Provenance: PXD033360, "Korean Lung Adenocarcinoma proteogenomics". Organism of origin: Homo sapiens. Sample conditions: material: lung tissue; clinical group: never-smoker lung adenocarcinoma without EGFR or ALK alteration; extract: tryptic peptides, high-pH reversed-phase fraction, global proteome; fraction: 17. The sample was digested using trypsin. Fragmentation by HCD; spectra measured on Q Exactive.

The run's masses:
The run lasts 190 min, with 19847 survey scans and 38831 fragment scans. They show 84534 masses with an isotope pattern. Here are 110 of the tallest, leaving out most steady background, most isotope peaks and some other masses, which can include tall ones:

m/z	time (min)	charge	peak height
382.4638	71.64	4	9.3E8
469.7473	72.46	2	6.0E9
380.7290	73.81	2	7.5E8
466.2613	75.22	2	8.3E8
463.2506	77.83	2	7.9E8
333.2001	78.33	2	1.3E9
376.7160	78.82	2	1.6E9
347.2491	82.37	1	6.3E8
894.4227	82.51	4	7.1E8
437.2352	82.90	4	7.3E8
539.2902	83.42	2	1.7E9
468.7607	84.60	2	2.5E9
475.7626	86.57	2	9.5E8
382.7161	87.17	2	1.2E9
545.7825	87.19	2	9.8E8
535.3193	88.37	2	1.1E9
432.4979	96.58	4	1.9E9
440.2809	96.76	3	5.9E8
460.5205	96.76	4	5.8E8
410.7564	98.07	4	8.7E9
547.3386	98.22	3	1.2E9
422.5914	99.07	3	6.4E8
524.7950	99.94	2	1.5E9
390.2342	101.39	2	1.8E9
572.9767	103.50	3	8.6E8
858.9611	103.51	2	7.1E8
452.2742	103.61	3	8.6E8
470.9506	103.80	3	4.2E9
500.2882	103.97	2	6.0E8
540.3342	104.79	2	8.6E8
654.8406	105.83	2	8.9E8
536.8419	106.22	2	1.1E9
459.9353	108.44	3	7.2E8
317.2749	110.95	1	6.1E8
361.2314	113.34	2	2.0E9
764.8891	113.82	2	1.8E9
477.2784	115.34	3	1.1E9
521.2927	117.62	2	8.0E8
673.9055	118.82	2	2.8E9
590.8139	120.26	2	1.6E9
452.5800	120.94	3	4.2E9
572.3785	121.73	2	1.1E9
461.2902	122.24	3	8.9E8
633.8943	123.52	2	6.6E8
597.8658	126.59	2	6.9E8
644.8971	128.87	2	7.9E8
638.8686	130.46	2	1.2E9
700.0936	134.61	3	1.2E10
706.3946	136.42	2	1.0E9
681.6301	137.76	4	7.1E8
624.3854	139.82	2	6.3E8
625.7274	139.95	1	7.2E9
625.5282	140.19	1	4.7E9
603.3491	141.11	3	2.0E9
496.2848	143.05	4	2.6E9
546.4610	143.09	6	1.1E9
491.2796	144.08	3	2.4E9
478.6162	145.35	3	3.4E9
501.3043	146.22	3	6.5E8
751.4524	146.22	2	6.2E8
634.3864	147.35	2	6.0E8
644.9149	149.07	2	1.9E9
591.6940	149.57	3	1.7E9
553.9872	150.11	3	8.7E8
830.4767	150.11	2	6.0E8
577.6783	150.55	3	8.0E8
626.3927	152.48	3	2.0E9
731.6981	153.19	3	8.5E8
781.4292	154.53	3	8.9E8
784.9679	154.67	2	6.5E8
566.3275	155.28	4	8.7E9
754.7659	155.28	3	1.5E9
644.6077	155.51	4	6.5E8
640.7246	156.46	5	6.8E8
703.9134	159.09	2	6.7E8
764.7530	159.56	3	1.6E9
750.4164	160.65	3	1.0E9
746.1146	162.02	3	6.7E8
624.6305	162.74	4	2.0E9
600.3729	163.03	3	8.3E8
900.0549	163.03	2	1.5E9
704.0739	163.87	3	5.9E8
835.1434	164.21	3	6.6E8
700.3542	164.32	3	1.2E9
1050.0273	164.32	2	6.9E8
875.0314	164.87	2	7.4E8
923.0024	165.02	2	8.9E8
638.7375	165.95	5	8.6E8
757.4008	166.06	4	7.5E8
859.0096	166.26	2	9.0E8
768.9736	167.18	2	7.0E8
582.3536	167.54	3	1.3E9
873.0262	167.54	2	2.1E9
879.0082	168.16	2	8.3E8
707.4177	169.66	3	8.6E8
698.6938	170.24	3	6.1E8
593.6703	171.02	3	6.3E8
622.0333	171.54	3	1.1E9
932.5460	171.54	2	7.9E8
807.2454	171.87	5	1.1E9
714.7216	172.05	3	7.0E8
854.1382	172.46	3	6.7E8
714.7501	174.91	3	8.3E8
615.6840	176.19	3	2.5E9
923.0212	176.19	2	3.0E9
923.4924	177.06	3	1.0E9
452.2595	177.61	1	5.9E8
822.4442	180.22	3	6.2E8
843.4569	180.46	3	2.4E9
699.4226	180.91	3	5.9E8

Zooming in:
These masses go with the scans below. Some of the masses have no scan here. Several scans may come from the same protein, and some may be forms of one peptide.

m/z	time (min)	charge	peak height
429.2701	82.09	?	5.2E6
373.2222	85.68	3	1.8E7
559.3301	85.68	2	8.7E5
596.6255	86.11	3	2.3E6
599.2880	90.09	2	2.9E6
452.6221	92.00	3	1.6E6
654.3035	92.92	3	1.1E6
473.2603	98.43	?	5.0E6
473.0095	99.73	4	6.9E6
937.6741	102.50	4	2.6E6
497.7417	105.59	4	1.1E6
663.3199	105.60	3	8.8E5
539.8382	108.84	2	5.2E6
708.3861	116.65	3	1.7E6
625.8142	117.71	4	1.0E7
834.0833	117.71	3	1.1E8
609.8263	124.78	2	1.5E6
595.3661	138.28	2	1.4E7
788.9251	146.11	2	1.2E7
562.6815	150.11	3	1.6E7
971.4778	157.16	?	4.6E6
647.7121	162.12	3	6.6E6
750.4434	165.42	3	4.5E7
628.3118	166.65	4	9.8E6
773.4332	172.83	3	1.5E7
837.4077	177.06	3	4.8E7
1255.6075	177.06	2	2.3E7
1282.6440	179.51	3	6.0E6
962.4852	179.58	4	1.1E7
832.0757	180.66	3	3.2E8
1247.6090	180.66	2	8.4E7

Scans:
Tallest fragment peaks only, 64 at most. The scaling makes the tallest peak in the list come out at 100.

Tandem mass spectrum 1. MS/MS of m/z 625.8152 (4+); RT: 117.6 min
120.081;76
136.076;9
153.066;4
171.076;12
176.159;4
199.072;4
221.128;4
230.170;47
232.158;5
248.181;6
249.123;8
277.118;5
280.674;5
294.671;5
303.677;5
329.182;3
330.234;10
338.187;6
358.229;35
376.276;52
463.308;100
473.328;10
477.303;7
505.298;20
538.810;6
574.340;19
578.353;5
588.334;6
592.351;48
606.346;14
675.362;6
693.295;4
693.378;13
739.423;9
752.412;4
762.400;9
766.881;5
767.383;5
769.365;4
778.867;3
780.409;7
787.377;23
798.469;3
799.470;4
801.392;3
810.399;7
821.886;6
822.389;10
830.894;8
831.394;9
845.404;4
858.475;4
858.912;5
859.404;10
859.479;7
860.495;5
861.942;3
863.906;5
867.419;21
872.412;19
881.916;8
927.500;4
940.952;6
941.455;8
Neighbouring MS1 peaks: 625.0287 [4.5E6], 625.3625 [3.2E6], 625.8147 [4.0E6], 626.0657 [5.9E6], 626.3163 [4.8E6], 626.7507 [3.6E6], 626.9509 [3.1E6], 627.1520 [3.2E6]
Sequence: (+229.16)-QFTSSTSYNRGDSTFESK(+229.16)
Confidence in the match: high
Protein: Fibrinogen alpha chain (FGA, P02671)
Peaks accounted for:
* 463.31 = y2
* 120.08 = imm. F
* 376.28 = y1
* 592.35 = y3
* 230.17 = whole tag
* 358.23 = b1
* 787.38 = b12++
* 505.30 = b2
* 574.34 = y3-H2O
* 872.41 = b14-H2O++
* 606.35 = b3
* 693.38 = b4
* 822.39 = b13-H2O++ iso1
* 330.23 = a1
* 831.39 = b13++ iso1
* 739.42 = y4
* 136.08 = imm. Y
* 762.40 = b5-H2O
* 249.12 = internal FT
* 830.89 = b13++
* 780.41 = b5
* 810.40 = y12++
* 477.30 = a2
* 675.36 = b4-H2O
* 821.89 = b13-H2O++
* 588.33 = b3-H2O
* 767.38 = y11++ iso1
* 232.16 = y2++
* 578.35 = a3
* 766.88 = y11++
* 277.12 = internal FE
* 221.13 = internal FT-CO
* 927.50 = y6
* 752.41 = a5
* 801.39 = y12-H2O++
* 778.87 = b12-NH3++

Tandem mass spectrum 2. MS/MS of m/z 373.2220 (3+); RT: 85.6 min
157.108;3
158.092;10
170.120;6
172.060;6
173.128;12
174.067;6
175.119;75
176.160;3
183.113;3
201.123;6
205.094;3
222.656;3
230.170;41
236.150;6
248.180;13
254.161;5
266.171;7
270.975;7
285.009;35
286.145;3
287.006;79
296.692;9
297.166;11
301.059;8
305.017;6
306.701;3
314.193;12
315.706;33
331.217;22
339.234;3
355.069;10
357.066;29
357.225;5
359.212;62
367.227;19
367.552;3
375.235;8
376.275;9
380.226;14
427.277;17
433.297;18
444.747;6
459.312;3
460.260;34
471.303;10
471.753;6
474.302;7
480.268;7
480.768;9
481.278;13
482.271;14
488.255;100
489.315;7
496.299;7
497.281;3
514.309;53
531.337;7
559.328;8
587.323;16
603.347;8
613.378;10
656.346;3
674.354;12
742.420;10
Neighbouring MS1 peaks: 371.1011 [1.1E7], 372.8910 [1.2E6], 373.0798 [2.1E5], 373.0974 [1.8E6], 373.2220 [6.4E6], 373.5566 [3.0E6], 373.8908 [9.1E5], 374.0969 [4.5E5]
Sequence: (+229.16)-EEVSLRR
Confidence in the match: high
Protein: Structural maintenance of chromosomes protein 3 (SMC3, Q9UQE7)
Peaks accounted for:
* 488.26 = b2
* 175.12 = y1
* 359.21 = b1
* 514.31 = y4-NH3
* 230.17 = whole tag
* 460.26 = a2
* 315.71 = y5++
* 331.22 = y2
* 427.28 = y3-NH3
* 587.32 = b3
* 380.23 = y6++
* 674.35 = b4
* 173.13 = internal SL-CO
* 314.19 = y2-NH3
* 742.42 = y6-NH3
* 613.38 = y5-NH3
* 158.09 = y1-NH3
* 559.33 = a3
* 266.17 = y4++
* 531.34 = y4
* 201.12 = internal SL
* 357.23 = internal SLR
* 157.11 = y1-H2O
* 222.66 = y3++
* 656.35 = b4-H2O
* 183.11 = internal SL-H2O
* 306.70 = y5-H2O++

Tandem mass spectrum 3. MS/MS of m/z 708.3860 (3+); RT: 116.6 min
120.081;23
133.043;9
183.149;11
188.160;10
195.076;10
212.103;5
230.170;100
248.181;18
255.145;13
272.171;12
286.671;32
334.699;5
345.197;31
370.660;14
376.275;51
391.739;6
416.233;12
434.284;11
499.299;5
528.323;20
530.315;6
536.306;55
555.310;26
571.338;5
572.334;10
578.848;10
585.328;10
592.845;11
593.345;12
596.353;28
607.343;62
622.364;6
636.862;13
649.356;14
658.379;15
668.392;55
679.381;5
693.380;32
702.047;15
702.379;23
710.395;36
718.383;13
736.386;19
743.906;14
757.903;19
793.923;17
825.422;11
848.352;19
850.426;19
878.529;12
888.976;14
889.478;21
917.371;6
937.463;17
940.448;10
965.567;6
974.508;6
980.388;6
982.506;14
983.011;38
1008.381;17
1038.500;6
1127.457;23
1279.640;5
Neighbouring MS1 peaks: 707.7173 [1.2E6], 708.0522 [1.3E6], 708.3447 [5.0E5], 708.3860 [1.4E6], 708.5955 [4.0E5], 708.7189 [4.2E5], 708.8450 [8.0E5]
Sequence: (+229.16)-DARLPLSTTSNEAC(+57.02)K(+229.16) with an M+2 precursor
Confidence in the match: high
Protein: Tetratricopeptide repeat protein 38 (TTC38, Q5R3I4)
Peaks accounted for:
* 230.17 = whole tag
* 607.34 = y3
* 668.39 = b4-NH3
* 536.31 = y2
* 376.28 = y1
* 286.67 = b3++
* 693.38 = b11++
* 345.20 = b1
* 555.31 = b3-NH3
* 702.38 = precursor-NH3+++ iso1
* 889.48 = y14++ iso1
* 736.39 = y4
* 757.90 = b12++
* 850.43 = y5
* 937.46 = y6
* 702.05 = precursor-NH3+++
* 888.98 = y14++
* 593.35 = b9++ iso1
* 416.23 = b2
* 878.53 = b6-NH3
* 592.85 = b9++
* 572.33 = b3
* 133.04 = imm. C(cam)
* 391.74 = b5++
* 965.57 = b7-NH3
* 1038.50 = y7
* 334.70 = b4-NH3++

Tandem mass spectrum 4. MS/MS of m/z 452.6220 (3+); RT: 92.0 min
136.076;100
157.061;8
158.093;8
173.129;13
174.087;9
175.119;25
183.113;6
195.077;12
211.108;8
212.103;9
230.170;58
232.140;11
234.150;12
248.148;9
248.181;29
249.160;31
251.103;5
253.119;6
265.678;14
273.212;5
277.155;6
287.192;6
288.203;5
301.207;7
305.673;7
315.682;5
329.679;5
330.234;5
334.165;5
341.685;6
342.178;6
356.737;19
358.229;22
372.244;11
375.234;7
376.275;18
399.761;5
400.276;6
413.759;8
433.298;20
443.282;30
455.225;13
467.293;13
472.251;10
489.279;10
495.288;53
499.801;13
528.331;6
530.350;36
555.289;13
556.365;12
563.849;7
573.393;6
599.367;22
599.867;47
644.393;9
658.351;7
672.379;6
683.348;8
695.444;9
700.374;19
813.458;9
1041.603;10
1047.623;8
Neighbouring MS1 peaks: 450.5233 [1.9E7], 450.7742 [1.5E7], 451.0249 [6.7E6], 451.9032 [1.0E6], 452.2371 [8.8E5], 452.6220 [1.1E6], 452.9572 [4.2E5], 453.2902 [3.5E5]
Sequence: (+229.16)-AAALRNPGK(+229.16)
Confidence in the match: high
Protein: N-terminal kinase-like protein (SCYL1, Q96KG9)
Peaks accounted for:
* 230.17 = whole tag
* 530.35 = y3
* 443.28 = b3
* 433.30 = y2
* 356.74 = b5++
* 376.28 = y1
* 265.68 = y3++
* 556.37 = b4
* 372.24 = b2
* 695.44 = b5-NH3
* 644.39 = y4
* 413.76 = b6++
* 301.21 = b1
* 528.33 = y8++
* 273.21 = a1

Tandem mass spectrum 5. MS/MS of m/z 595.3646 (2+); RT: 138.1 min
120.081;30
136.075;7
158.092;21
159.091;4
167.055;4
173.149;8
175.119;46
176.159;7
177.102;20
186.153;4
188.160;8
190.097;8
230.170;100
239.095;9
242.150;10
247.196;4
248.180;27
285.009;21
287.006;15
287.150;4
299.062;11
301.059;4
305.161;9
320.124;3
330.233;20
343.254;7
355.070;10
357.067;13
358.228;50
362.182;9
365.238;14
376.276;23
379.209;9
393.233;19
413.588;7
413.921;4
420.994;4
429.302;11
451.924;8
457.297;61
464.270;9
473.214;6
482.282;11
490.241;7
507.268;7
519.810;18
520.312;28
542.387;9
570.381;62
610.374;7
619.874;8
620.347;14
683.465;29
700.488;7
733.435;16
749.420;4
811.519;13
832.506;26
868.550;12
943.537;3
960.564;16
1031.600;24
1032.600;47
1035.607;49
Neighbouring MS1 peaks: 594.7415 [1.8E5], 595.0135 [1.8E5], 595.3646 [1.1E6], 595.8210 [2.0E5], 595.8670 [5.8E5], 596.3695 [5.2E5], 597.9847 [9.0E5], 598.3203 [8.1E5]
Sequence: (+229.16)-QVIIQGFR
Confidence in the match: high
Protein: Structural maintenance of chromosomes protein 3 (SMC3, Q9UQE7)
Peaks accounted for:
* 230.17 = whole tag
* 570.38 = b3
* 457.30 = b2
* 358.23 = b1
* 175.12 = y1
* 120.08 = imm. F
* 683.47 = b4
* 832.51 = y7
* 158.09 = y1-NH3
* 330.23 = a1
* 733.44 = y6
* 620.35 = y5
* 811.52 = b5
* 868.55 = b6
* 429.30 = a2
* 242.15 = internal IQ
* 542.39 = a3
* 379.21 = y3
* 362.18 = y3-NH3
* 305.16 = y2-NH3
* 507.27 = y4
* 490.24 = y4-NH3

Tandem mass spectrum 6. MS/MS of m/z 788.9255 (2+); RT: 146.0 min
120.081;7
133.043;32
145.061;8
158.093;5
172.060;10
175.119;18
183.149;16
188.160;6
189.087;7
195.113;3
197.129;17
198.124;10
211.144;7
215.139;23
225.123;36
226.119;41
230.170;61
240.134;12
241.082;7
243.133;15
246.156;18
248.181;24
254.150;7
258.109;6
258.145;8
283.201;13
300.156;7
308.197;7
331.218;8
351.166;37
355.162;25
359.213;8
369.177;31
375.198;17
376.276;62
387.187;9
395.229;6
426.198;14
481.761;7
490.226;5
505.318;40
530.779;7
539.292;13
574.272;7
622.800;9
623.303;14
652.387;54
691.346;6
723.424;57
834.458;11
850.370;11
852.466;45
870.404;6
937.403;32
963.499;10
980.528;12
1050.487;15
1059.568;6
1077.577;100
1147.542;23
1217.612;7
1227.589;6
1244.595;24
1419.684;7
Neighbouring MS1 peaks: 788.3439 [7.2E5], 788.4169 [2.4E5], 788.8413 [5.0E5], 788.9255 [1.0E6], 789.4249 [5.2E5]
Sequence: ELGSLPQEAFEK(+229.16)
Confidence in the match: high
Protein: Structural maintenance of chromosomes protein 3 (SMC3, Q9UQE7)
Peaks accounted for:
* 1077.58 = y7
* 376.28 = y1
* 230.17 = whole tag
* 723.42 = y4
* 652.39 = y3
* 852.47 = y5
* 226.12 = internal PQ
* 505.32 = y2
* 225.12 = b2-H2O
* 369.18 = b4-H2O
* 355.16 = internal PQE
* 215.14 = a2
* 183.15 = internal LP-CO
* 243.13 = b2
* 426.20 = internal PQEA
* 539.29 = y7++
* 980.53 = y6
* 240.13 = internal LGS-H2O
* 834.46 = y5-H2O
* 198.12 = internal PQ-CO
* 963.50 = y6-NH3
* 387.19 = b4
* 258.15 = internal LGS
* 145.06 = internal GS
* 120.08 = imm. F
* 300.16 = b3
* 481.76 = y6-H2O++
* 211.14 = internal LP
* 530.78 = y7-NH3++
* 1059.57 = y7-H2O
* 258.11 = internal QE

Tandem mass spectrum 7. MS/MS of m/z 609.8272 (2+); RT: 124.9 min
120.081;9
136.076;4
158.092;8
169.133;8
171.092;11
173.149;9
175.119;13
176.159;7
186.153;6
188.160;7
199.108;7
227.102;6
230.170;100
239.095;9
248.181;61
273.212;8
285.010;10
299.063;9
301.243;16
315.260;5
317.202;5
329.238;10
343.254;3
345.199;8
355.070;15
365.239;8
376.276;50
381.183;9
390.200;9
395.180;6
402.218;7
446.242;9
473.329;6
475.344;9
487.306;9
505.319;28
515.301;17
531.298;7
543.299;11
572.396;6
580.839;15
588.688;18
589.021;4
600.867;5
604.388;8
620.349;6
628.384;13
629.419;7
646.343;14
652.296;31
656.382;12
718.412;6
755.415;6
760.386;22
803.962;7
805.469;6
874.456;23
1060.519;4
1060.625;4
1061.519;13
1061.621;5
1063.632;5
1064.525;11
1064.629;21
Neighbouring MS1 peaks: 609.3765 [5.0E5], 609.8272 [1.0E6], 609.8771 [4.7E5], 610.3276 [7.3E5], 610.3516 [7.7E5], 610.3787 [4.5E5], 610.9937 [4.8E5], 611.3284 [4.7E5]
Sequence: (+229.16)-DGIMNLNGR
Confidence in the match: high
Protein: Transcription initiation factor IIA subunit 1 (GTF2A1, P52655)
Peaks accounted for:
* 230.17 = whole tag
* 874.46 = y8
* 760.39 = b5
* 515.30 = b3
* 646.34 = b4
* 175.12 = y1
* 487.31 = a3
* 345.20 = b1
* 158.09 = y1-NH3
* 402.22 = b2
* 317.20 = a1

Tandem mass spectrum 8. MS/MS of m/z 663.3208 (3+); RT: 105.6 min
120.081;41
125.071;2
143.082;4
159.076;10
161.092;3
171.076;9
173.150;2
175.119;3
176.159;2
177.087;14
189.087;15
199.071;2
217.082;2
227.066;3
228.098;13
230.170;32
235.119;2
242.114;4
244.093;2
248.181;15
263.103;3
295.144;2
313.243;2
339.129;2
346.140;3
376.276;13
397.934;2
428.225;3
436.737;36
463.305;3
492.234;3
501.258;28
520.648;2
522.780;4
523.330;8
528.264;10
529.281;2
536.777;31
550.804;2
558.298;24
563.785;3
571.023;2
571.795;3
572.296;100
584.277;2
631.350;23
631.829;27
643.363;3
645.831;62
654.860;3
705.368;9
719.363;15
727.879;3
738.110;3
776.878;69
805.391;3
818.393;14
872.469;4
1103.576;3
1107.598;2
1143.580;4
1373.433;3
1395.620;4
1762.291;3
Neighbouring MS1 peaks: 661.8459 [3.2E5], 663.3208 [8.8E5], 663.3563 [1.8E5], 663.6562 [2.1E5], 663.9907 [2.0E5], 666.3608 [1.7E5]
Sequence: (+229.16)-HRHPDEAAFFDTASTG
Confidence in the match: high
Protein: Fibrinogen alpha chain (FGA, P02671)
Peaks accounted for:
* 572.30 = b8++
* 776.88 = b11++
* 645.83 = b9++
* 120.08 = imm. F
* 436.74 = b5++
* 230.17 = whole tag
* 536.78 = b7++
* 501.26 = b6++
* 719.36 = b10++
* 189.09 = internal ST
* 177.09 = y2
* 818.39 = b12-H2O++
* 528.26 = b7-NH3++
* 159.08 = y2-H2O
* 171.08 = internal ST-H2O
* 523.33 = b2
* 1143.58 = b8
* 143.08 = internal AA
* 872.47 = b5
* 161.09 = internal ST-CO
* 563.79 = b8-NH3++
* 263.10 = internal FD
* 643.36 = b3-NH3
* 428.23 = b5-NH3++
* 199.07 = internal DT-H2O
* 217.08 = internal DT
* 235.12 = internal HP
* 295.14 = internal FF

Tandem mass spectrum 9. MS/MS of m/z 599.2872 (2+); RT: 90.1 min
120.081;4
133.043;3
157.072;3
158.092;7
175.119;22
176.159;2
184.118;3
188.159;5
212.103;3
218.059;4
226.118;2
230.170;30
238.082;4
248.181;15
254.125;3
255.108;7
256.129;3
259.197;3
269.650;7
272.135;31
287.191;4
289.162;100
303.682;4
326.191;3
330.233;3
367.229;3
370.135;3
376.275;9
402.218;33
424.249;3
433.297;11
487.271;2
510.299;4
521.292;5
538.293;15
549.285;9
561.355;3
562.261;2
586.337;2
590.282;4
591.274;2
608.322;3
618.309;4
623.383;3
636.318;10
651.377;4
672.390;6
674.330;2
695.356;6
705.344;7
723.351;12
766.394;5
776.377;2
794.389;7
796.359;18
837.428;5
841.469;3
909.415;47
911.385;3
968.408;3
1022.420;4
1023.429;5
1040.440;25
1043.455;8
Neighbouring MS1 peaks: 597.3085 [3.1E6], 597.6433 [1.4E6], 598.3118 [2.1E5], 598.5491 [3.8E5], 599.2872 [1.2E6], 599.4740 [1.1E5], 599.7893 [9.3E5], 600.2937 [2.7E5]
Sequence: (+229.16)-GDFSSAN(+0.98)NR
Confidence in the match: high
Protein: Fibrinogen alpha chain (FGA, P02671)
Peaks accounted for:
* 289.16 = y2
* 909.42 = b7
* 402.22 = b2
* 272.14 = y2-NH3
* 230.17 = whole tag
* 175.12 = y1
* 796.36 = y7
* 723.35 = b5
* 636.32 = b4
* 549.29 = b3
* 158.09 = y1-NH3
* 705.34 = b5-H2O
* 794.39 = b6
* 695.36 = a5
* 521.29 = a3
* 766.39 = a6
* 590.28 = precursor-H2O++
* 287.19 = b1
* 618.31 = b4-H2O
* 120.08 = imm. F
* 608.32 = a4
* 911.39 = y8
* 259.20 = a1
* 776.38 = b6-H2O
* 562.26 = y5

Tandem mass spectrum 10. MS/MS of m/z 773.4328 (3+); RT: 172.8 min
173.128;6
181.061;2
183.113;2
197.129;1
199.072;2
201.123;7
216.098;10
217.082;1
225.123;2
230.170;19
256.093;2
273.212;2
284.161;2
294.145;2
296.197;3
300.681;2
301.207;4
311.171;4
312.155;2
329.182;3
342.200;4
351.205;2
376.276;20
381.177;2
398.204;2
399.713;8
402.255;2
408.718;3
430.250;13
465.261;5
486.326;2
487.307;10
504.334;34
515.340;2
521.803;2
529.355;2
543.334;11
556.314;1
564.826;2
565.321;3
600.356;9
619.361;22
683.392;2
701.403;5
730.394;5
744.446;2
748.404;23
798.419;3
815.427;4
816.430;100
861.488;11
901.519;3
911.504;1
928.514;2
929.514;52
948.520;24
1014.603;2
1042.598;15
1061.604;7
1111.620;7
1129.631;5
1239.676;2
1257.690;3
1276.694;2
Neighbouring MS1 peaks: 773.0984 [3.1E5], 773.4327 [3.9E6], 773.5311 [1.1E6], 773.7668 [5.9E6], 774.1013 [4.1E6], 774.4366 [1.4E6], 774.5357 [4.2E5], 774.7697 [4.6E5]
Sequence: (+229.16)-AELGTDLLSQLSLEDQK(+229.16)
Confidence in the match: high
Protein: Structural maintenance of chromosomes protein 3 (SMC3, Q9UQE7)
Peaks accounted for:
* 816.43 = b6
* 929.51 = b7
* 504.33 = y2
* 948.52 = y6
* 748.40 = y4
* 619.36 = y3
* 376.28 = y1
* 230.17 = whole tag
* 1042.60 = b8
* 430.25 = b2
* 543.33 = b3
* 861.49 = y5
* 216.10 = internal SQ
* 487.31 = y2-NH3
* 600.36 = b4
* 1061.60 = y7
* 1111.62 = b9-H2O
* 201.12 = internal LS
* 173.13 = internal LS-CO
* 701.40 = b5
* 1129.63 = b9
* 730.39 = y4-H2O
* 311.17 = internal LSQ-H2O
* 342.20 = internal DLL
* 301.21 = b1
* 798.42 = b6-H2O
* 329.18 = internal LSQ
* 901.52 = a7
* 1257.69 = b10
* 1276.69 = y9
* 683.39 = b5-H2O
* 486.33 = y2-H2O
* 183.11 = internal LS-H2O
* 199.07 = internal TD-H2O
* 1014.60 = a8
* 402.26 = a2
* 1239.68 = b10-H2O
* 515.34 = a3
* 273.21 = a1
* 217.08 = internal TD
* 911.50 = b7-H2O

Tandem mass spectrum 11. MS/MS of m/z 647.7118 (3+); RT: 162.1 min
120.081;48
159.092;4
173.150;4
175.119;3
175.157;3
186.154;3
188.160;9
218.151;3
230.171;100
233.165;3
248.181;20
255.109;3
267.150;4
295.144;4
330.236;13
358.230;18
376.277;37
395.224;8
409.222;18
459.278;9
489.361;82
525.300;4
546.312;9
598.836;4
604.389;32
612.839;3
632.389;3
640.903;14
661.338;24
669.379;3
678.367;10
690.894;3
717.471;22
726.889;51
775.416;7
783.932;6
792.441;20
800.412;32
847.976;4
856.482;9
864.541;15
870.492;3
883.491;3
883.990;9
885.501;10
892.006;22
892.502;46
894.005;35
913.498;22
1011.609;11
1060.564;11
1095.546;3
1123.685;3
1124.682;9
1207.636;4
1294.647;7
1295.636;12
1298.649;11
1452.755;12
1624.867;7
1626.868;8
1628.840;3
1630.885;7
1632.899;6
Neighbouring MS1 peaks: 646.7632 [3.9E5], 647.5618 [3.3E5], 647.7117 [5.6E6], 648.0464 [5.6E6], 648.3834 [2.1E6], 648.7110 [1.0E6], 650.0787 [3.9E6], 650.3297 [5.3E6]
Sequence: (+229.16)-QTSDRLFFLDLK(+229.16)
Confidence in the match: high
Protein: Long-chain fatty acid transport protein 1 (SLC27A1, Q6PCB7)
Peaks accounted for:
* 230.17 = whole tag
* 489.36 = y2
* 726.89 = b10++
* 120.08 = imm. F
* 376.28 = y1
* 800.41 = b5-NH3
* 604.39 = y3
* 661.34 = b4
* 717.47 = y4
* 913.50 = b6-NH3
* 409.22 = b5++
* 358.23 = b1
* 864.54 = y5
* 640.90 = y8++
* 330.24 = a1
* 1060.56 = b7-NH3
* 1011.61 = y6
* 459.28 = b2
* 546.31 = b3
* 267.15 = internal FF-CO
* 295.14 = internal FF
* 1207.64 = b8-NH3
* 612.84 = b8++
* 669.38 = b9++
* 632.39 = y8-NH3++

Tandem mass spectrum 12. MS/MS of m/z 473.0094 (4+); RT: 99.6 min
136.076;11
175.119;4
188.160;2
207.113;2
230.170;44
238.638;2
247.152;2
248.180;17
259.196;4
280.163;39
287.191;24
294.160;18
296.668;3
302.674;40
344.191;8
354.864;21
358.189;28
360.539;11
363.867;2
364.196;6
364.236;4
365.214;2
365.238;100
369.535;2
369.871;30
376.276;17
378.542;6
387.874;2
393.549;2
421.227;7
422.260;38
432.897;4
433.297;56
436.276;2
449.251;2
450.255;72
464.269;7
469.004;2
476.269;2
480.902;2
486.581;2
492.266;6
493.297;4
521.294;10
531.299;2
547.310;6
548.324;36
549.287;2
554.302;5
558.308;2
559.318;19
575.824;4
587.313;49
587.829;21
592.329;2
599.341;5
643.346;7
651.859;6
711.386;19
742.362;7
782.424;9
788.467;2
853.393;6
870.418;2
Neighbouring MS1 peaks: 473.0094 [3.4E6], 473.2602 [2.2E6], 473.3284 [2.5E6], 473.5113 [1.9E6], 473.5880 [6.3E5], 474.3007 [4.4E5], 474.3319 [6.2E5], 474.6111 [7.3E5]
Sequence: unassigned

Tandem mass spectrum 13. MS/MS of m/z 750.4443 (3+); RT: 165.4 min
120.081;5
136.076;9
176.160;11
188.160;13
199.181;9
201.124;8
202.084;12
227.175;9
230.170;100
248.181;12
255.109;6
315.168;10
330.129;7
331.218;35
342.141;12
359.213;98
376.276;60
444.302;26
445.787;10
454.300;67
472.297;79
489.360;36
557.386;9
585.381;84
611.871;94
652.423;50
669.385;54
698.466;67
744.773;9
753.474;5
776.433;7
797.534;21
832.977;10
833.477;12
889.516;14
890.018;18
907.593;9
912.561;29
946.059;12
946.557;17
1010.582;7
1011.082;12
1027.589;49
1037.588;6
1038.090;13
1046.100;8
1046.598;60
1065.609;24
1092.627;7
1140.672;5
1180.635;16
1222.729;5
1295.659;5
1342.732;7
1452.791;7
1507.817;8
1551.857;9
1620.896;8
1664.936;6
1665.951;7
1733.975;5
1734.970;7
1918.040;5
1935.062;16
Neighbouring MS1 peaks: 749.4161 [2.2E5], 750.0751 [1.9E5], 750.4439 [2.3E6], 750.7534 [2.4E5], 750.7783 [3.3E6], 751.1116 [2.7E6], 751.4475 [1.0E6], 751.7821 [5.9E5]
Sequence: (+229.16)-EIILVDDLSDRVYLK(+229.16)
Confidence in the match: high
Protein: Polypeptide N-acetylgalactosaminyltransferase 4 (GALNT4, Q8N4A0)
Peaks accounted for:
* 230.17 = whole tag
* 359.21 = b1
* 611.87 = y8++
* 585.38 = b3
* 472.30 = b2
* 454.30 = y5++
* 698.47 = b4
* 376.28 = y1
* 669.39 = y9++
* 652.42 = y3
* 1027.59 = b7
* 489.36 = y2
* 331.22 = a1
* 912.56 = b6
* 444.30 = a2
* 797.53 = b5
* 890.02 = y13++ iso1
* 946.56 = y14++ iso1
* 889.52 = y13++
* 833.48 = y12++ iso1
* 946.06 = y14++
* 832.98 = y12++
* 445.79 = y5-NH3++
* 744.77 = precursor-NH3+++
* 227.18 = internal II
* 907.59 = y5
* 557.39 = a3
* 136.08 = imm. Y
* 199.18 = internal II-CO
* 1551.86 = y11
* 201.12 = internal LS
* 1665.95 = y12 iso1
* 1342.73 = b10
* 1452.79 = y10
* 776.43 = y11++
* 1092.63 = y7-NH3
* 330.13 = internal VDD
* 1664.94 = y12
* 1140.67 = b8
* 1222.73 = y8

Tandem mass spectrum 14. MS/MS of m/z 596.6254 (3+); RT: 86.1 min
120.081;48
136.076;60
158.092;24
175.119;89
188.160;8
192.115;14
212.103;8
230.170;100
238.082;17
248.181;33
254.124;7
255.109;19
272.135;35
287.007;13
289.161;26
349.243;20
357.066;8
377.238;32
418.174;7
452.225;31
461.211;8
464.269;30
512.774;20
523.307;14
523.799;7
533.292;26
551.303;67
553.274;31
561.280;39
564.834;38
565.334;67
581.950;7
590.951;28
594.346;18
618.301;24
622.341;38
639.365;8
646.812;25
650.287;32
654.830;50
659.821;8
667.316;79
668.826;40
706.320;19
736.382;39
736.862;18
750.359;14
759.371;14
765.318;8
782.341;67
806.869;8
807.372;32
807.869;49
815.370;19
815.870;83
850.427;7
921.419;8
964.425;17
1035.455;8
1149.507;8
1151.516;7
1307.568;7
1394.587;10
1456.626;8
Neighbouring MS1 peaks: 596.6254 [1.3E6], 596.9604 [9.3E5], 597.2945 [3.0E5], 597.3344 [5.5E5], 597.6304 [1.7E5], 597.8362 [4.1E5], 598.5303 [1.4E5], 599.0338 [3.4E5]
Sequence: (+229.16)-FSSANNRDNTYNR
Confidence in the match: high
Protein: Fibrinogen alpha chain (FGA, P02671)
Peaks accounted for:
* 230.17 = whole tag
* 175.12 = y1
* 667.32 = y5
* 782.34 = y6
* 551.30 = b3
* 136.08 = imm. Y
* 807.87 = b12++ iso1
* 120.08 = imm. F
* 668.83 = b10++
* 736.38 = b5
* 561.28 = b8++
* 622.34 = b4
* 272.14 = y2-NH3
* 377.24 = b1
* 807.37 = b12++
* 650.29 = y5-NH3
* 452.23 = y3
* 553.27 = y4
* 464.27 = b2
* 590.95 = precursor-NH3+++
* 533.29 = b3-H2O
* 289.16 = y2
* 158.09 = y1-NH3
* 618.30 = b9++
* 349.24 = a1
* 706.32 = y12++
* 594.35 = a4
* 750.36 = b11++
* 523.31 = a3
* 659.82 = b10-H2O++
* 1149.51 = y9-NH3
* 1035.46 = y8-NH3
* 921.42 = y7-NH3
* 765.32 = y6-NH3
* 461.21 = y7-NH3++
* 1307.57 = y11-NH3
* 850.43 = b6

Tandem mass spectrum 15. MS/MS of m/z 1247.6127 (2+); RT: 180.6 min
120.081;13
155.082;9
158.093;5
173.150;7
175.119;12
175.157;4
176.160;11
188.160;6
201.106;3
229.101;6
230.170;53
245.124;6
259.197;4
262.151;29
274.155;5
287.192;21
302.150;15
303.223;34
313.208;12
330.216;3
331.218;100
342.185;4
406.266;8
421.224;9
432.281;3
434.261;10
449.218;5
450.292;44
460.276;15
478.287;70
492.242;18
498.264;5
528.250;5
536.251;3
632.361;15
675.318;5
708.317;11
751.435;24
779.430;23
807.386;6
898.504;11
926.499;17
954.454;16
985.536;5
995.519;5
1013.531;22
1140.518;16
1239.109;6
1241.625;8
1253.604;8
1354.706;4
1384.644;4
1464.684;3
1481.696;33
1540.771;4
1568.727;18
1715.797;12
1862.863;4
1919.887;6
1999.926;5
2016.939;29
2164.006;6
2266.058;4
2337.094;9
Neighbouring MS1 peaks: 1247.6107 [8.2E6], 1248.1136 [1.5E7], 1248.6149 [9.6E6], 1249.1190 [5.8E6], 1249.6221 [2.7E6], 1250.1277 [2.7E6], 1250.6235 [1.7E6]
Sequence: (+229.16)-TFPGFFSPMLGEFVSETESR
Confidence in the match: high
Protein: Fibrinogen alpha chain (FGA, P02671)
Peaks accounted for:
* 331.22 = b1
* 478.29 = b2
* 230.17 = whole tag
* 450.29 = a2
* 303.22 = a1
* 1481.70 = y13
* 2016.94 = y18
* 262.15 = y2
* 751.44 = a5
* 779.43 = b5
* 1013.53 = b7
* 492.24 = y4
* 1568.73 = y14
* 926.50 = b6
* 1140.52 = y10
* 954.45 = y8
* 632.36 = b4
* 302.15 = internal FPG
* 460.28 = b2-H2O
* 120.08 = imm. F
* 1715.80 = y15
* 175.12 = y1
* 708.32 = y6
* 898.50 = a6
* 155.08 = internal PG
* 1241.63 = b9
* 1253.60 = y11
* 1919.89 = y17
* 229.10 = internal PM
* 245.12 = y2-NH3
* 1239.11 = precursor-NH3++
* 2164.01 = y19
* 807.39 = y7
* 528.25 = internal PMLGE
* 158.09 = y1-NH3
* 1999.93 = y18-NH3
* 449.22 = internal FPGF
* 985.54 = a7
* 995.52 = b7-H2O
* 675.32 = internal PMLGEF
* 342.19 = internal PML
* 1384.64 = y12
* 1540.77 = b12
* 1862.86 = y16
* 1354.71 = b10
* 536.25 = internal PGFFS
* 201.11 = internal PM-CO

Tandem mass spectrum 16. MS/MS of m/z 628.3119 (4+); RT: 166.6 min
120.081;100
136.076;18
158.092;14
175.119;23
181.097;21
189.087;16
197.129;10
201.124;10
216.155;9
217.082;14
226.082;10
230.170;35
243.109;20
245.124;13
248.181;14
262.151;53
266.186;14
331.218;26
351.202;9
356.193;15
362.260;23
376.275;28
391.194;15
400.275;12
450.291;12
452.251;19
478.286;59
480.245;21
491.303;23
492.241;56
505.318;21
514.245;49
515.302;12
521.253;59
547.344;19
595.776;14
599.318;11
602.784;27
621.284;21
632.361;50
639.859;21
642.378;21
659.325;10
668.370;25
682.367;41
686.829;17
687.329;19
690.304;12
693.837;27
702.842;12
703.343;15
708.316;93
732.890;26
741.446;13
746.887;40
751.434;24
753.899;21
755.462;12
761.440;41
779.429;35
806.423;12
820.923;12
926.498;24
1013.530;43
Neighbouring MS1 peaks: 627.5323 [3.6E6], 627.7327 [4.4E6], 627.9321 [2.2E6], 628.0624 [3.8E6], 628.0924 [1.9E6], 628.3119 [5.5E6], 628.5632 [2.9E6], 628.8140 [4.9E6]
Relative to scan 15, the neutral mass is about 16.01 Da heavier. The peaks in common include that scan's b4, b5, b6, b7, y1, y2, y4 and y6.
Sequence: (+229.16)-TFPGFFSPM(+15.99)LGEFVSETESR
Confidence in the match: fairly high
Protein: Fibrinogen alpha chain (FGA, P02671)
Peaks accounted for:
* 120.08 = imm. F
* 708.32 = y6
* 478.29 = b2
* 492.24 = y4
* 262.15 = y2
* 632.36 = b4
* 1013.53 = b7
* 230.17 = whole tag
* 779.43 = b5
* 331.22 = b1
* 926.50 = b6
* 751.43 = a5
* 175.12 = y1
* 621.28 = y5
* 547.34 = a3
* 189.09 = internal SE-CO
* 391.19 = y3
* 217.08 = internal SE
* 158.09 = y1-NH3
* 245.12 = y2-NH3
* 690.30 = y6-H2O
* 450.29 = a2

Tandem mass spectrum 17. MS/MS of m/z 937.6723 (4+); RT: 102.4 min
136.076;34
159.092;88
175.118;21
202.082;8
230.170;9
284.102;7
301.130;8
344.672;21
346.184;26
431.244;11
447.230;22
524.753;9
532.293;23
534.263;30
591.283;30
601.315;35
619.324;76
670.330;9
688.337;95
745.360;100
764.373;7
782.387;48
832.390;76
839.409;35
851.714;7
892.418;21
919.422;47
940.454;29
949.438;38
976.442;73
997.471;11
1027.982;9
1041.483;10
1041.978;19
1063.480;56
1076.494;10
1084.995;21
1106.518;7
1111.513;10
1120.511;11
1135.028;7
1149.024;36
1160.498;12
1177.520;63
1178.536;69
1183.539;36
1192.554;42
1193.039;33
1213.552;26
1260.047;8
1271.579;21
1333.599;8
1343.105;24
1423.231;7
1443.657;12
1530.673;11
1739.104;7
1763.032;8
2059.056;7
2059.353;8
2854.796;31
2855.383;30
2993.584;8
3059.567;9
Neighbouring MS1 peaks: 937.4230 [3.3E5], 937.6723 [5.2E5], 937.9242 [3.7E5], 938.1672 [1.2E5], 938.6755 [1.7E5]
Sequence: (+229.16)-GGSTSYGTGSETESPRNPSSAGSWNSGSSGPGSTGNR with an M+1 precursor
Confidence in the match: high
Protein: Fibrinogen alpha chain (FGA, P02671)
Peaks accounted for:
* 745.36 = y8
* 688.34 = y7
* 159.09 = imm. W
* 832.39 = y9
* 619.32 = b5
* 976.44 = y11
* 1177.52 = y13
* 1063.48 = y12
* 782.39 = b6
* 919.42 = y10
* 949.44 = b17++
* 1183.54 = b23-H2O++
* 1149.02 = b22++
* 601.32 = b5-H2O
* 839.41 = b7
* 136.08 = imm. Y
* 534.26 = y5
* 591.28 = y6
* 940.45 = b8
* 346.18 = y3
* 1213.55 = b11
* 532.29 = b4
* 447.23 = y4
* 175.12 = y1
* 1085.00 = b20++
* 344.67 = y7++
* 892.42 = b16++
* 1041.98 = b19++ iso1
* 1160.50 = y13-NH3
* 997.47 = b9
* 431.24 = b3
* 1530.67 = b14
* 1120.51 = b21++
* 1111.51 = b21-H2O++
* 1041.48 = b19++
* 230.17 = whole tag
* 670.33 = y7-H2O
* 202.08 = internal NS
* 1333.60 = b25-H2O++
* 301.13 = internal WN
* 764.37 = b6-H2O

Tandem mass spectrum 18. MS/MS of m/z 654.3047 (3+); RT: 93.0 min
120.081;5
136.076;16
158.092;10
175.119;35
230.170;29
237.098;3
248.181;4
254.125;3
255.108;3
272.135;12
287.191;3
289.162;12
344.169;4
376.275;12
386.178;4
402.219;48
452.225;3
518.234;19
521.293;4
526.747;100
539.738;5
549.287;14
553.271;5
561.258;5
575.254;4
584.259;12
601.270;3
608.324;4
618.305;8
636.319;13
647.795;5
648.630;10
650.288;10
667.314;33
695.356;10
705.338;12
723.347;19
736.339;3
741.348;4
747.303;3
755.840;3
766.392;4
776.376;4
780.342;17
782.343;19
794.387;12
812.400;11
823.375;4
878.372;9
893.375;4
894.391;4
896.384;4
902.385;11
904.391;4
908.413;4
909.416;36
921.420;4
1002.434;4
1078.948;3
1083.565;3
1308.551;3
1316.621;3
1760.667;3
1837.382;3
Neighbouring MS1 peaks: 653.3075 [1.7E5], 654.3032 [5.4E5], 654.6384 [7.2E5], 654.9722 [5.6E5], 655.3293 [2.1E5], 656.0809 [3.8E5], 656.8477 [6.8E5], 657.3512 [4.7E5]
Relative to scan 9, this peptide measures about 763.33 Da heavier. The peaks in common include that scan's b2, b3, b4, b5, b6, b7, y1 and y2.
Sequence: (+229.16)-GDFSSAN(+0.98)NRDNTYNR
Confidence in the match: high
Protein: Fibrinogen alpha chain (FGA, P02671)
Peaks accounted for:
* 526.75 = y8++
* 402.22 = b2
* 909.42 = b7
* 175.12 = y1
* 667.31 = y5
* 230.17 = whole tag
* 518.23 = y8-NH3++
* 723.35 = b5
* 782.34 = y6
* 780.34 = y13++
* 136.08 = imm. Y
* 549.29 = b3
* 636.32 = b4
* 272.14 = y2-NH3
* 705.34 = b5-H2O
* 794.39 = b6
* 584.26 = y9++
* 289.16 = y2
* 648.63 = precursor-NH3+++
* 695.36 = a5
* 650.29 = y5-NH3
* 158.09 = y1-NH3
* 618.31 = b4-H2O
* 647.80 = b10++
* 120.08 = imm. F
* 553.27 = y4
* 766.39 = a6
* 575.25 = y9-H2O++
* 921.42 = y7-NH3
* 521.29 = a3
* 776.38 = b6-H2O
* 386.18 = internal N(+0.98)NR
* 608.32 = a4
* 287.19 = b1
* 1308.55 = y11-NH3
* 452.23 = y3

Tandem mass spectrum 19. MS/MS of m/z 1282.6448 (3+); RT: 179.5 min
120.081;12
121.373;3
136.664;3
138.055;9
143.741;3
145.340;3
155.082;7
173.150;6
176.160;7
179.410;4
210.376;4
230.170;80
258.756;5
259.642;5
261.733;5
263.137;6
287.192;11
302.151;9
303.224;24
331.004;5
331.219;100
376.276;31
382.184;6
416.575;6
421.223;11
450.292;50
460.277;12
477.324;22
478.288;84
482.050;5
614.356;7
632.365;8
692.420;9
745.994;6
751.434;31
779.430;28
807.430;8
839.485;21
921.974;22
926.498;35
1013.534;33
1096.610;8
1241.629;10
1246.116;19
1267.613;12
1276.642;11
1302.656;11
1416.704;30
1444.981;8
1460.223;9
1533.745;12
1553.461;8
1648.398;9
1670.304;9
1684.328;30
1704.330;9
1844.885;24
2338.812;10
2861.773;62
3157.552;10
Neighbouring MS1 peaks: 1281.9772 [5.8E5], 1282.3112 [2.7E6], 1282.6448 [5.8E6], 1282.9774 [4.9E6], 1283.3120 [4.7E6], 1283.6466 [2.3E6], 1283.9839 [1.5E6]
Sequence: (+229.16)-TFPGFFSPMLGEFVSETESRGSESGIFTNTK(+229.16) with an M+1 precursor
Confidence in the match: fairly high
Protein: Fibrinogen alpha chain (FGA, P02671)
Peaks accounted for:
* 331.22 = b1
* 478.29 = b2
* 230.17 = whole tag
* 450.29 = a2
* 926.50 = b6
* 1013.53 = b7
* 751.43 = a5
* 376.28 = y1
* 1416.70 = y24++
* 1684.33 = y29++
* 779.43 = b5
* 303.22 = a1
* 921.97 = y15++
* 477.32 = y2
* 839.49 = y5
* 1246.12 = y21++
* 460.28 = b2-H2O
* 120.08 = imm. F
* 1533.75 = y26++
* 1302.66 = y22++
* 1276.64 = precursor-NH3+++
* 1241.63 = b9
* 1460.22 = y25++
* 302.15 = internal FPG
* 692.42 = y4
* 632.37 = b4
* 614.36 = b4-H2O
* 155.08 = internal PG

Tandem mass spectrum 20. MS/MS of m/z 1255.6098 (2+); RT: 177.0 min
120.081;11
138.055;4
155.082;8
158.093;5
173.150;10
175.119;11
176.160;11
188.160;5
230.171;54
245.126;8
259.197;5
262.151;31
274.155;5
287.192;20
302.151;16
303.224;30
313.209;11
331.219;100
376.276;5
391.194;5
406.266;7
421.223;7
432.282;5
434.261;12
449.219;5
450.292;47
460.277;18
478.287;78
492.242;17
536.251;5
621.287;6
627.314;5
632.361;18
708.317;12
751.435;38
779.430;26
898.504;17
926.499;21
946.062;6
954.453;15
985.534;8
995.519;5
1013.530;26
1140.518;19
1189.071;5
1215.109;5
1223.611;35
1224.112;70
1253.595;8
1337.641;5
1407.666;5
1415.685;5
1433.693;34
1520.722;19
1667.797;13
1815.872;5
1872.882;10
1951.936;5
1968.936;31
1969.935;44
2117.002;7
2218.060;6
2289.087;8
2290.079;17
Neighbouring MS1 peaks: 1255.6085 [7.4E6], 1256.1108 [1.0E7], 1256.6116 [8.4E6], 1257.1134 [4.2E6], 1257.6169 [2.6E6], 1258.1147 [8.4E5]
The same neutral mass as scan 16, in a different charge state, but 10 min later. Shared peaks include scan 16's b6, b7, y1, y2, y3, y4, y5 and y6.
Sequence: (+229.16)-TFPGFFSPM(+15.99)LGEFVSETESR
Confidence in the match: high
Protein: Fibrinogen alpha chain (FGA, P02671)
Peaks accounted for:
* 331.22 = b1
* 478.29 = b2
* 1224.11 = precursor-CH4SO++ iso1
* 230.17 = whole tag
* 450.29 = a2
* 1969.94 = y18-CH4SO iso1
* 751.44 = a5
* 1223.61 = precursor-CH4SO++
* 1433.69 = y13-CH4SO
* 262.15 = y2
* 1968.94 = y18-CH4SO
* 303.22 = a1
* 1013.53 = b7
* 779.43 = b5
* 926.50 = b6
* 1520.72 = y14-CH4SO
* 1140.52 = y10
* 632.36 = b4
* 460.28 = b2-H2O
* 898.50 = a6
* 492.24 = y4
* 302.15 = internal FPG
* 954.45 = y8
* 1667.80 = y15-CH4SO
* 708.32 = y6
* 120.08 = imm. F
* 175.12 = y1
* 1253.60 = y11
* 155.08 = internal PG
* 245.13 = y2-NH3
* 985.53 = a7
* 621.29 = y5
* 391.19 = y3
* 449.22 = internal FPGF
* 158.09 = y1-NH3
* 995.52 = b7-H2O
* 536.25 = internal PGFFS

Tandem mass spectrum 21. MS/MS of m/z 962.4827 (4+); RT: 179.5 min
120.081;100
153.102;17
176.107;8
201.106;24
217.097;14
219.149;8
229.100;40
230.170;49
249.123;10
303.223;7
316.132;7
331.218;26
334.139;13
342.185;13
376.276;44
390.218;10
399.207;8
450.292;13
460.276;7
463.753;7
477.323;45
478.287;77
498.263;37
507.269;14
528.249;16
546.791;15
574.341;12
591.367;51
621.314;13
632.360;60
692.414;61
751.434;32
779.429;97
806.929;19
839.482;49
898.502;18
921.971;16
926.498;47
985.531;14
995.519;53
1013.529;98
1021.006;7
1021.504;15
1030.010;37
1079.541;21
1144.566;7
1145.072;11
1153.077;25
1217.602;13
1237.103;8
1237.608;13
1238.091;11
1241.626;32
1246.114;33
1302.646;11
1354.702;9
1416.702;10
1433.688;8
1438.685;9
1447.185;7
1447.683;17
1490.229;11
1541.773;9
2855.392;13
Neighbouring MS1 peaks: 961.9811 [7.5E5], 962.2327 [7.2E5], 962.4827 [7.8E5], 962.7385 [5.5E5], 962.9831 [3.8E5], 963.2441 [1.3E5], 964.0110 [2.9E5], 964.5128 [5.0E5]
Sequence: (+229.16)-TFPGFFSPMLGEFVSETESRGSESGIFTNTK(+229.16) with an M+2 precursor
Confidence in the match: high
Protein: Fibrinogen alpha chain (FGA, P02671)
Peaks accounted for:
* 120.08 = imm. F
* 1013.53 = b7
* 779.43 = b5
* 478.29 = b2
* 692.41 = y4
* 632.36 = b4
* 995.52 = b7-H2O
* 591.37 = y3
* 839.48 = y5
* 230.17 = whole tag
* 926.50 = b6
* 477.32 = y2
* 376.28 = y1
* 229.10 = internal PM
* 1030.01 = y17++
* 1246.11 = y21++
* 1241.63 = b9
* 751.43 = a5
* 331.22 = b1
* 1153.08 = y19++
* 201.11 = internal PM-CO
* 1079.54 = y18++
* 806.93 = y13++
* 898.50 = a6
* 1447.68 = b25++ iso1
* 528.25 = internal PMLGE
* 921.97 = y15++
* 1021.50 = y17-NH3++
* 985.53 = a7
* 1217.60 = y20++
* 1237.61 = y21-NH3++
* 450.29 = a2
* 342.19 = internal PML
* 334.14 = internal GEF
* 574.34 = y3-NH3
* 1145.07 = y19-NH3++ iso1
* 1302.65 = y22++
* 249.12 = internal FT
* 1416.70 = y24++
* 1354.70 = b10
* 399.21 = internal PMLG
* 1237.10 = y21-H2O++
* 1021.01 = y17-H2O++
* 303.22 = a1
* 1447.19 = b25++
* 1144.57 = y19-NH3++
* 316.13 = internal SPM
* 460.28 = b2-H2O

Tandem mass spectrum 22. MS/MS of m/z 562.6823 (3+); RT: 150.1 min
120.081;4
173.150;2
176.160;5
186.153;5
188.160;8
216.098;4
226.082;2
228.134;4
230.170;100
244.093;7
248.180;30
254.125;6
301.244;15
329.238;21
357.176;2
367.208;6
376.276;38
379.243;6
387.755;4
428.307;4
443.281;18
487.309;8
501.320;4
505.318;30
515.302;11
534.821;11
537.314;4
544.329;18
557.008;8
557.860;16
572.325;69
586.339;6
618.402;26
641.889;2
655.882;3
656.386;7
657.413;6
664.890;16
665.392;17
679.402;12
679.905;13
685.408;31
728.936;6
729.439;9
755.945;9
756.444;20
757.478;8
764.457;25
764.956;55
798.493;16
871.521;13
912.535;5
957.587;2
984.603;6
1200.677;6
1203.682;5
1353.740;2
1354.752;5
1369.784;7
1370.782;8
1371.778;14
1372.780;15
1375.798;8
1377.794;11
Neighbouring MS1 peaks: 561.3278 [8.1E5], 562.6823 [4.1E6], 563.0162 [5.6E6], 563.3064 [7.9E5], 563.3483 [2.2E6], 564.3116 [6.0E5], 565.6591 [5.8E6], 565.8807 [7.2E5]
Sequence: (+229.16)-VNEILNRLEK(+229.16)
Confidence in the match: high
Protein: Coiled-coil domain-containing protein 25 (CCDC25, Q86WR0)
Peaks accounted for:
* 230.17 = whole tag
* 572.33 = b3
* 376.28 = y1
* 685.41 = b4
* 505.32 = y2
* 618.40 = y3
* 329.24 = b1
* 544.33 = a3
* 443.28 = b2
* 798.49 = b5
* 557.86 = y7++
* 301.24 = a1
* 679.91 = y9++ iso1
* 871.52 = y5-NH3
* 679.40 = y9++
* 534.82 = b7++
* 487.31 = y2-H2O
* 757.48 = y4-NH3
* 557.01 = precursor-NH3+++
* 244.09 = internal NE
* 984.60 = y6-NH3
* 657.41 = a4
* 379.24 = y4-NH3++
* 912.54 = b6
* 216.10 = internal NE-CO
* 387.76 = y4++
* 501.32 = y6++
* 228.13 = internal LN
* 655.88 = b9++
* 357.18 = internal NEI
* 226.08 = internal NE-H2O

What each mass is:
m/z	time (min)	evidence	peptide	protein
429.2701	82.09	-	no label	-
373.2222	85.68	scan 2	(+229.16)-EEVSLRR	SMC3
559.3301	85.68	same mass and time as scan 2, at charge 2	(+229.16)-EEVSLRR	SMC3
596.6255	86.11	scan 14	(+229.16)-FSSANNRDNTYNR	FGA
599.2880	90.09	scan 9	(+229.16)-GDFSSAN(+0.98)NR	FGA
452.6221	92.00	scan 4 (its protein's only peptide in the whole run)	(+229.16)-AAALRNPGK(+229.16)	SCYL1 (rests on one peptide)
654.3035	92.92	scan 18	(+229.16)-GDFSSAN(+0.98)NRDNTYNR	FGA
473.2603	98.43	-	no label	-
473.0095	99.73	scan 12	no label	-
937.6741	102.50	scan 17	(+229.16)-GGSTSYGTGSETESPRNPSSAGSWNSGSSGPGSTGNR with an M+1 precursor	FGA
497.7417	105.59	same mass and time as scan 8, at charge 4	(+229.16)-HRHPDEAAFFDTASTG	FGA
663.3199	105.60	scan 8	(+229.16)-HRHPDEAAFFDTASTG	FGA
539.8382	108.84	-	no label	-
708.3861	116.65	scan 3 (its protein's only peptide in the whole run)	(+229.16)-DARLPLSTTSNEAC(+57.02)K(+229.16) with an M+2 precursor	TTC38 (rests on one peptide)
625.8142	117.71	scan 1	(+229.16)-QFTSSTSYNRGDSTFESK(+229.16)	FGA
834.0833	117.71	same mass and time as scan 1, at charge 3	(+229.16)-QFTSSTSYNRGDSTFESK(+229.16)	FGA
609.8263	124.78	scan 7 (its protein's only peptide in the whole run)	(+229.16)-DGIMNLNGR	GTF2A1 (rests on one peptide)
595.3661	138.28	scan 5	(+229.16)-QVIIQGFR	SMC3
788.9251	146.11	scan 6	ELGSLPQEAFEK(+229.16)	SMC3
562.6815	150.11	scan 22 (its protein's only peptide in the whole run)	(+229.16)-VNEILNRLEK(+229.16)	CCDC25 (rests on one peptide)
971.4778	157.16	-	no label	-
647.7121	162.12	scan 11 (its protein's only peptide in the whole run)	(+229.16)-QTSDRLFFLDLK(+229.16)	SLC27A1 (rests on one peptide)
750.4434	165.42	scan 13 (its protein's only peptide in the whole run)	(+229.16)-EIILVDDLSDRVYLK(+229.16)	GALNT4 (rests on one peptide)
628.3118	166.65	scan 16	(+229.16)-TFPGFFSPM(+15.99)LGEFVSETESR	FGA
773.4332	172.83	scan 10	(+229.16)-AELGTDLLSQLSLEDQK(+229.16)	SMC3
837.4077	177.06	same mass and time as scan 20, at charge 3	(+229.16)-TFPGFFSPM(+15.99)LGEFVSETESR	FGA
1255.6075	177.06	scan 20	(+229.16)-TFPGFFSPM(+15.99)LGEFVSETESR	FGA
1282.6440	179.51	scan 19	(+229.16)-TFPGFFSPMLGEFVSETESRGSESGIFTNTK(+229.16) with an M+1 precursor	FGA
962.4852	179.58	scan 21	(+229.16)-TFPGFFSPMLGEFVSETESRGSESGIFTNTK(+229.16) with an M+2 precursor	FGA
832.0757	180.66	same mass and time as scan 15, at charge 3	(+229.16)-TFPGFFSPMLGEFVSETESR	FGA
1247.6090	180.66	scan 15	(+229.16)-TFPGFFSPMLGEFVSETESR	FGA

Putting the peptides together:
- Scans 1, 8, 9, 14, 15, 16, 17, 18, 19, 20 and 21: 8 peptides of Fibrinogen alpha chain (FGA, P02671). These scans cover residues 115-129, 272-308, 511-526, 528-558 and 582-599 of its 866 residues.
- Scans 2, 5, 6 and 10: 4 peptides of Structural maintenance of chromosomes protein 3 (SMC3, Q9UQE7). These scans cover residues 5-12, 94-100, 779-795 and 945-956 of its 1217 residues.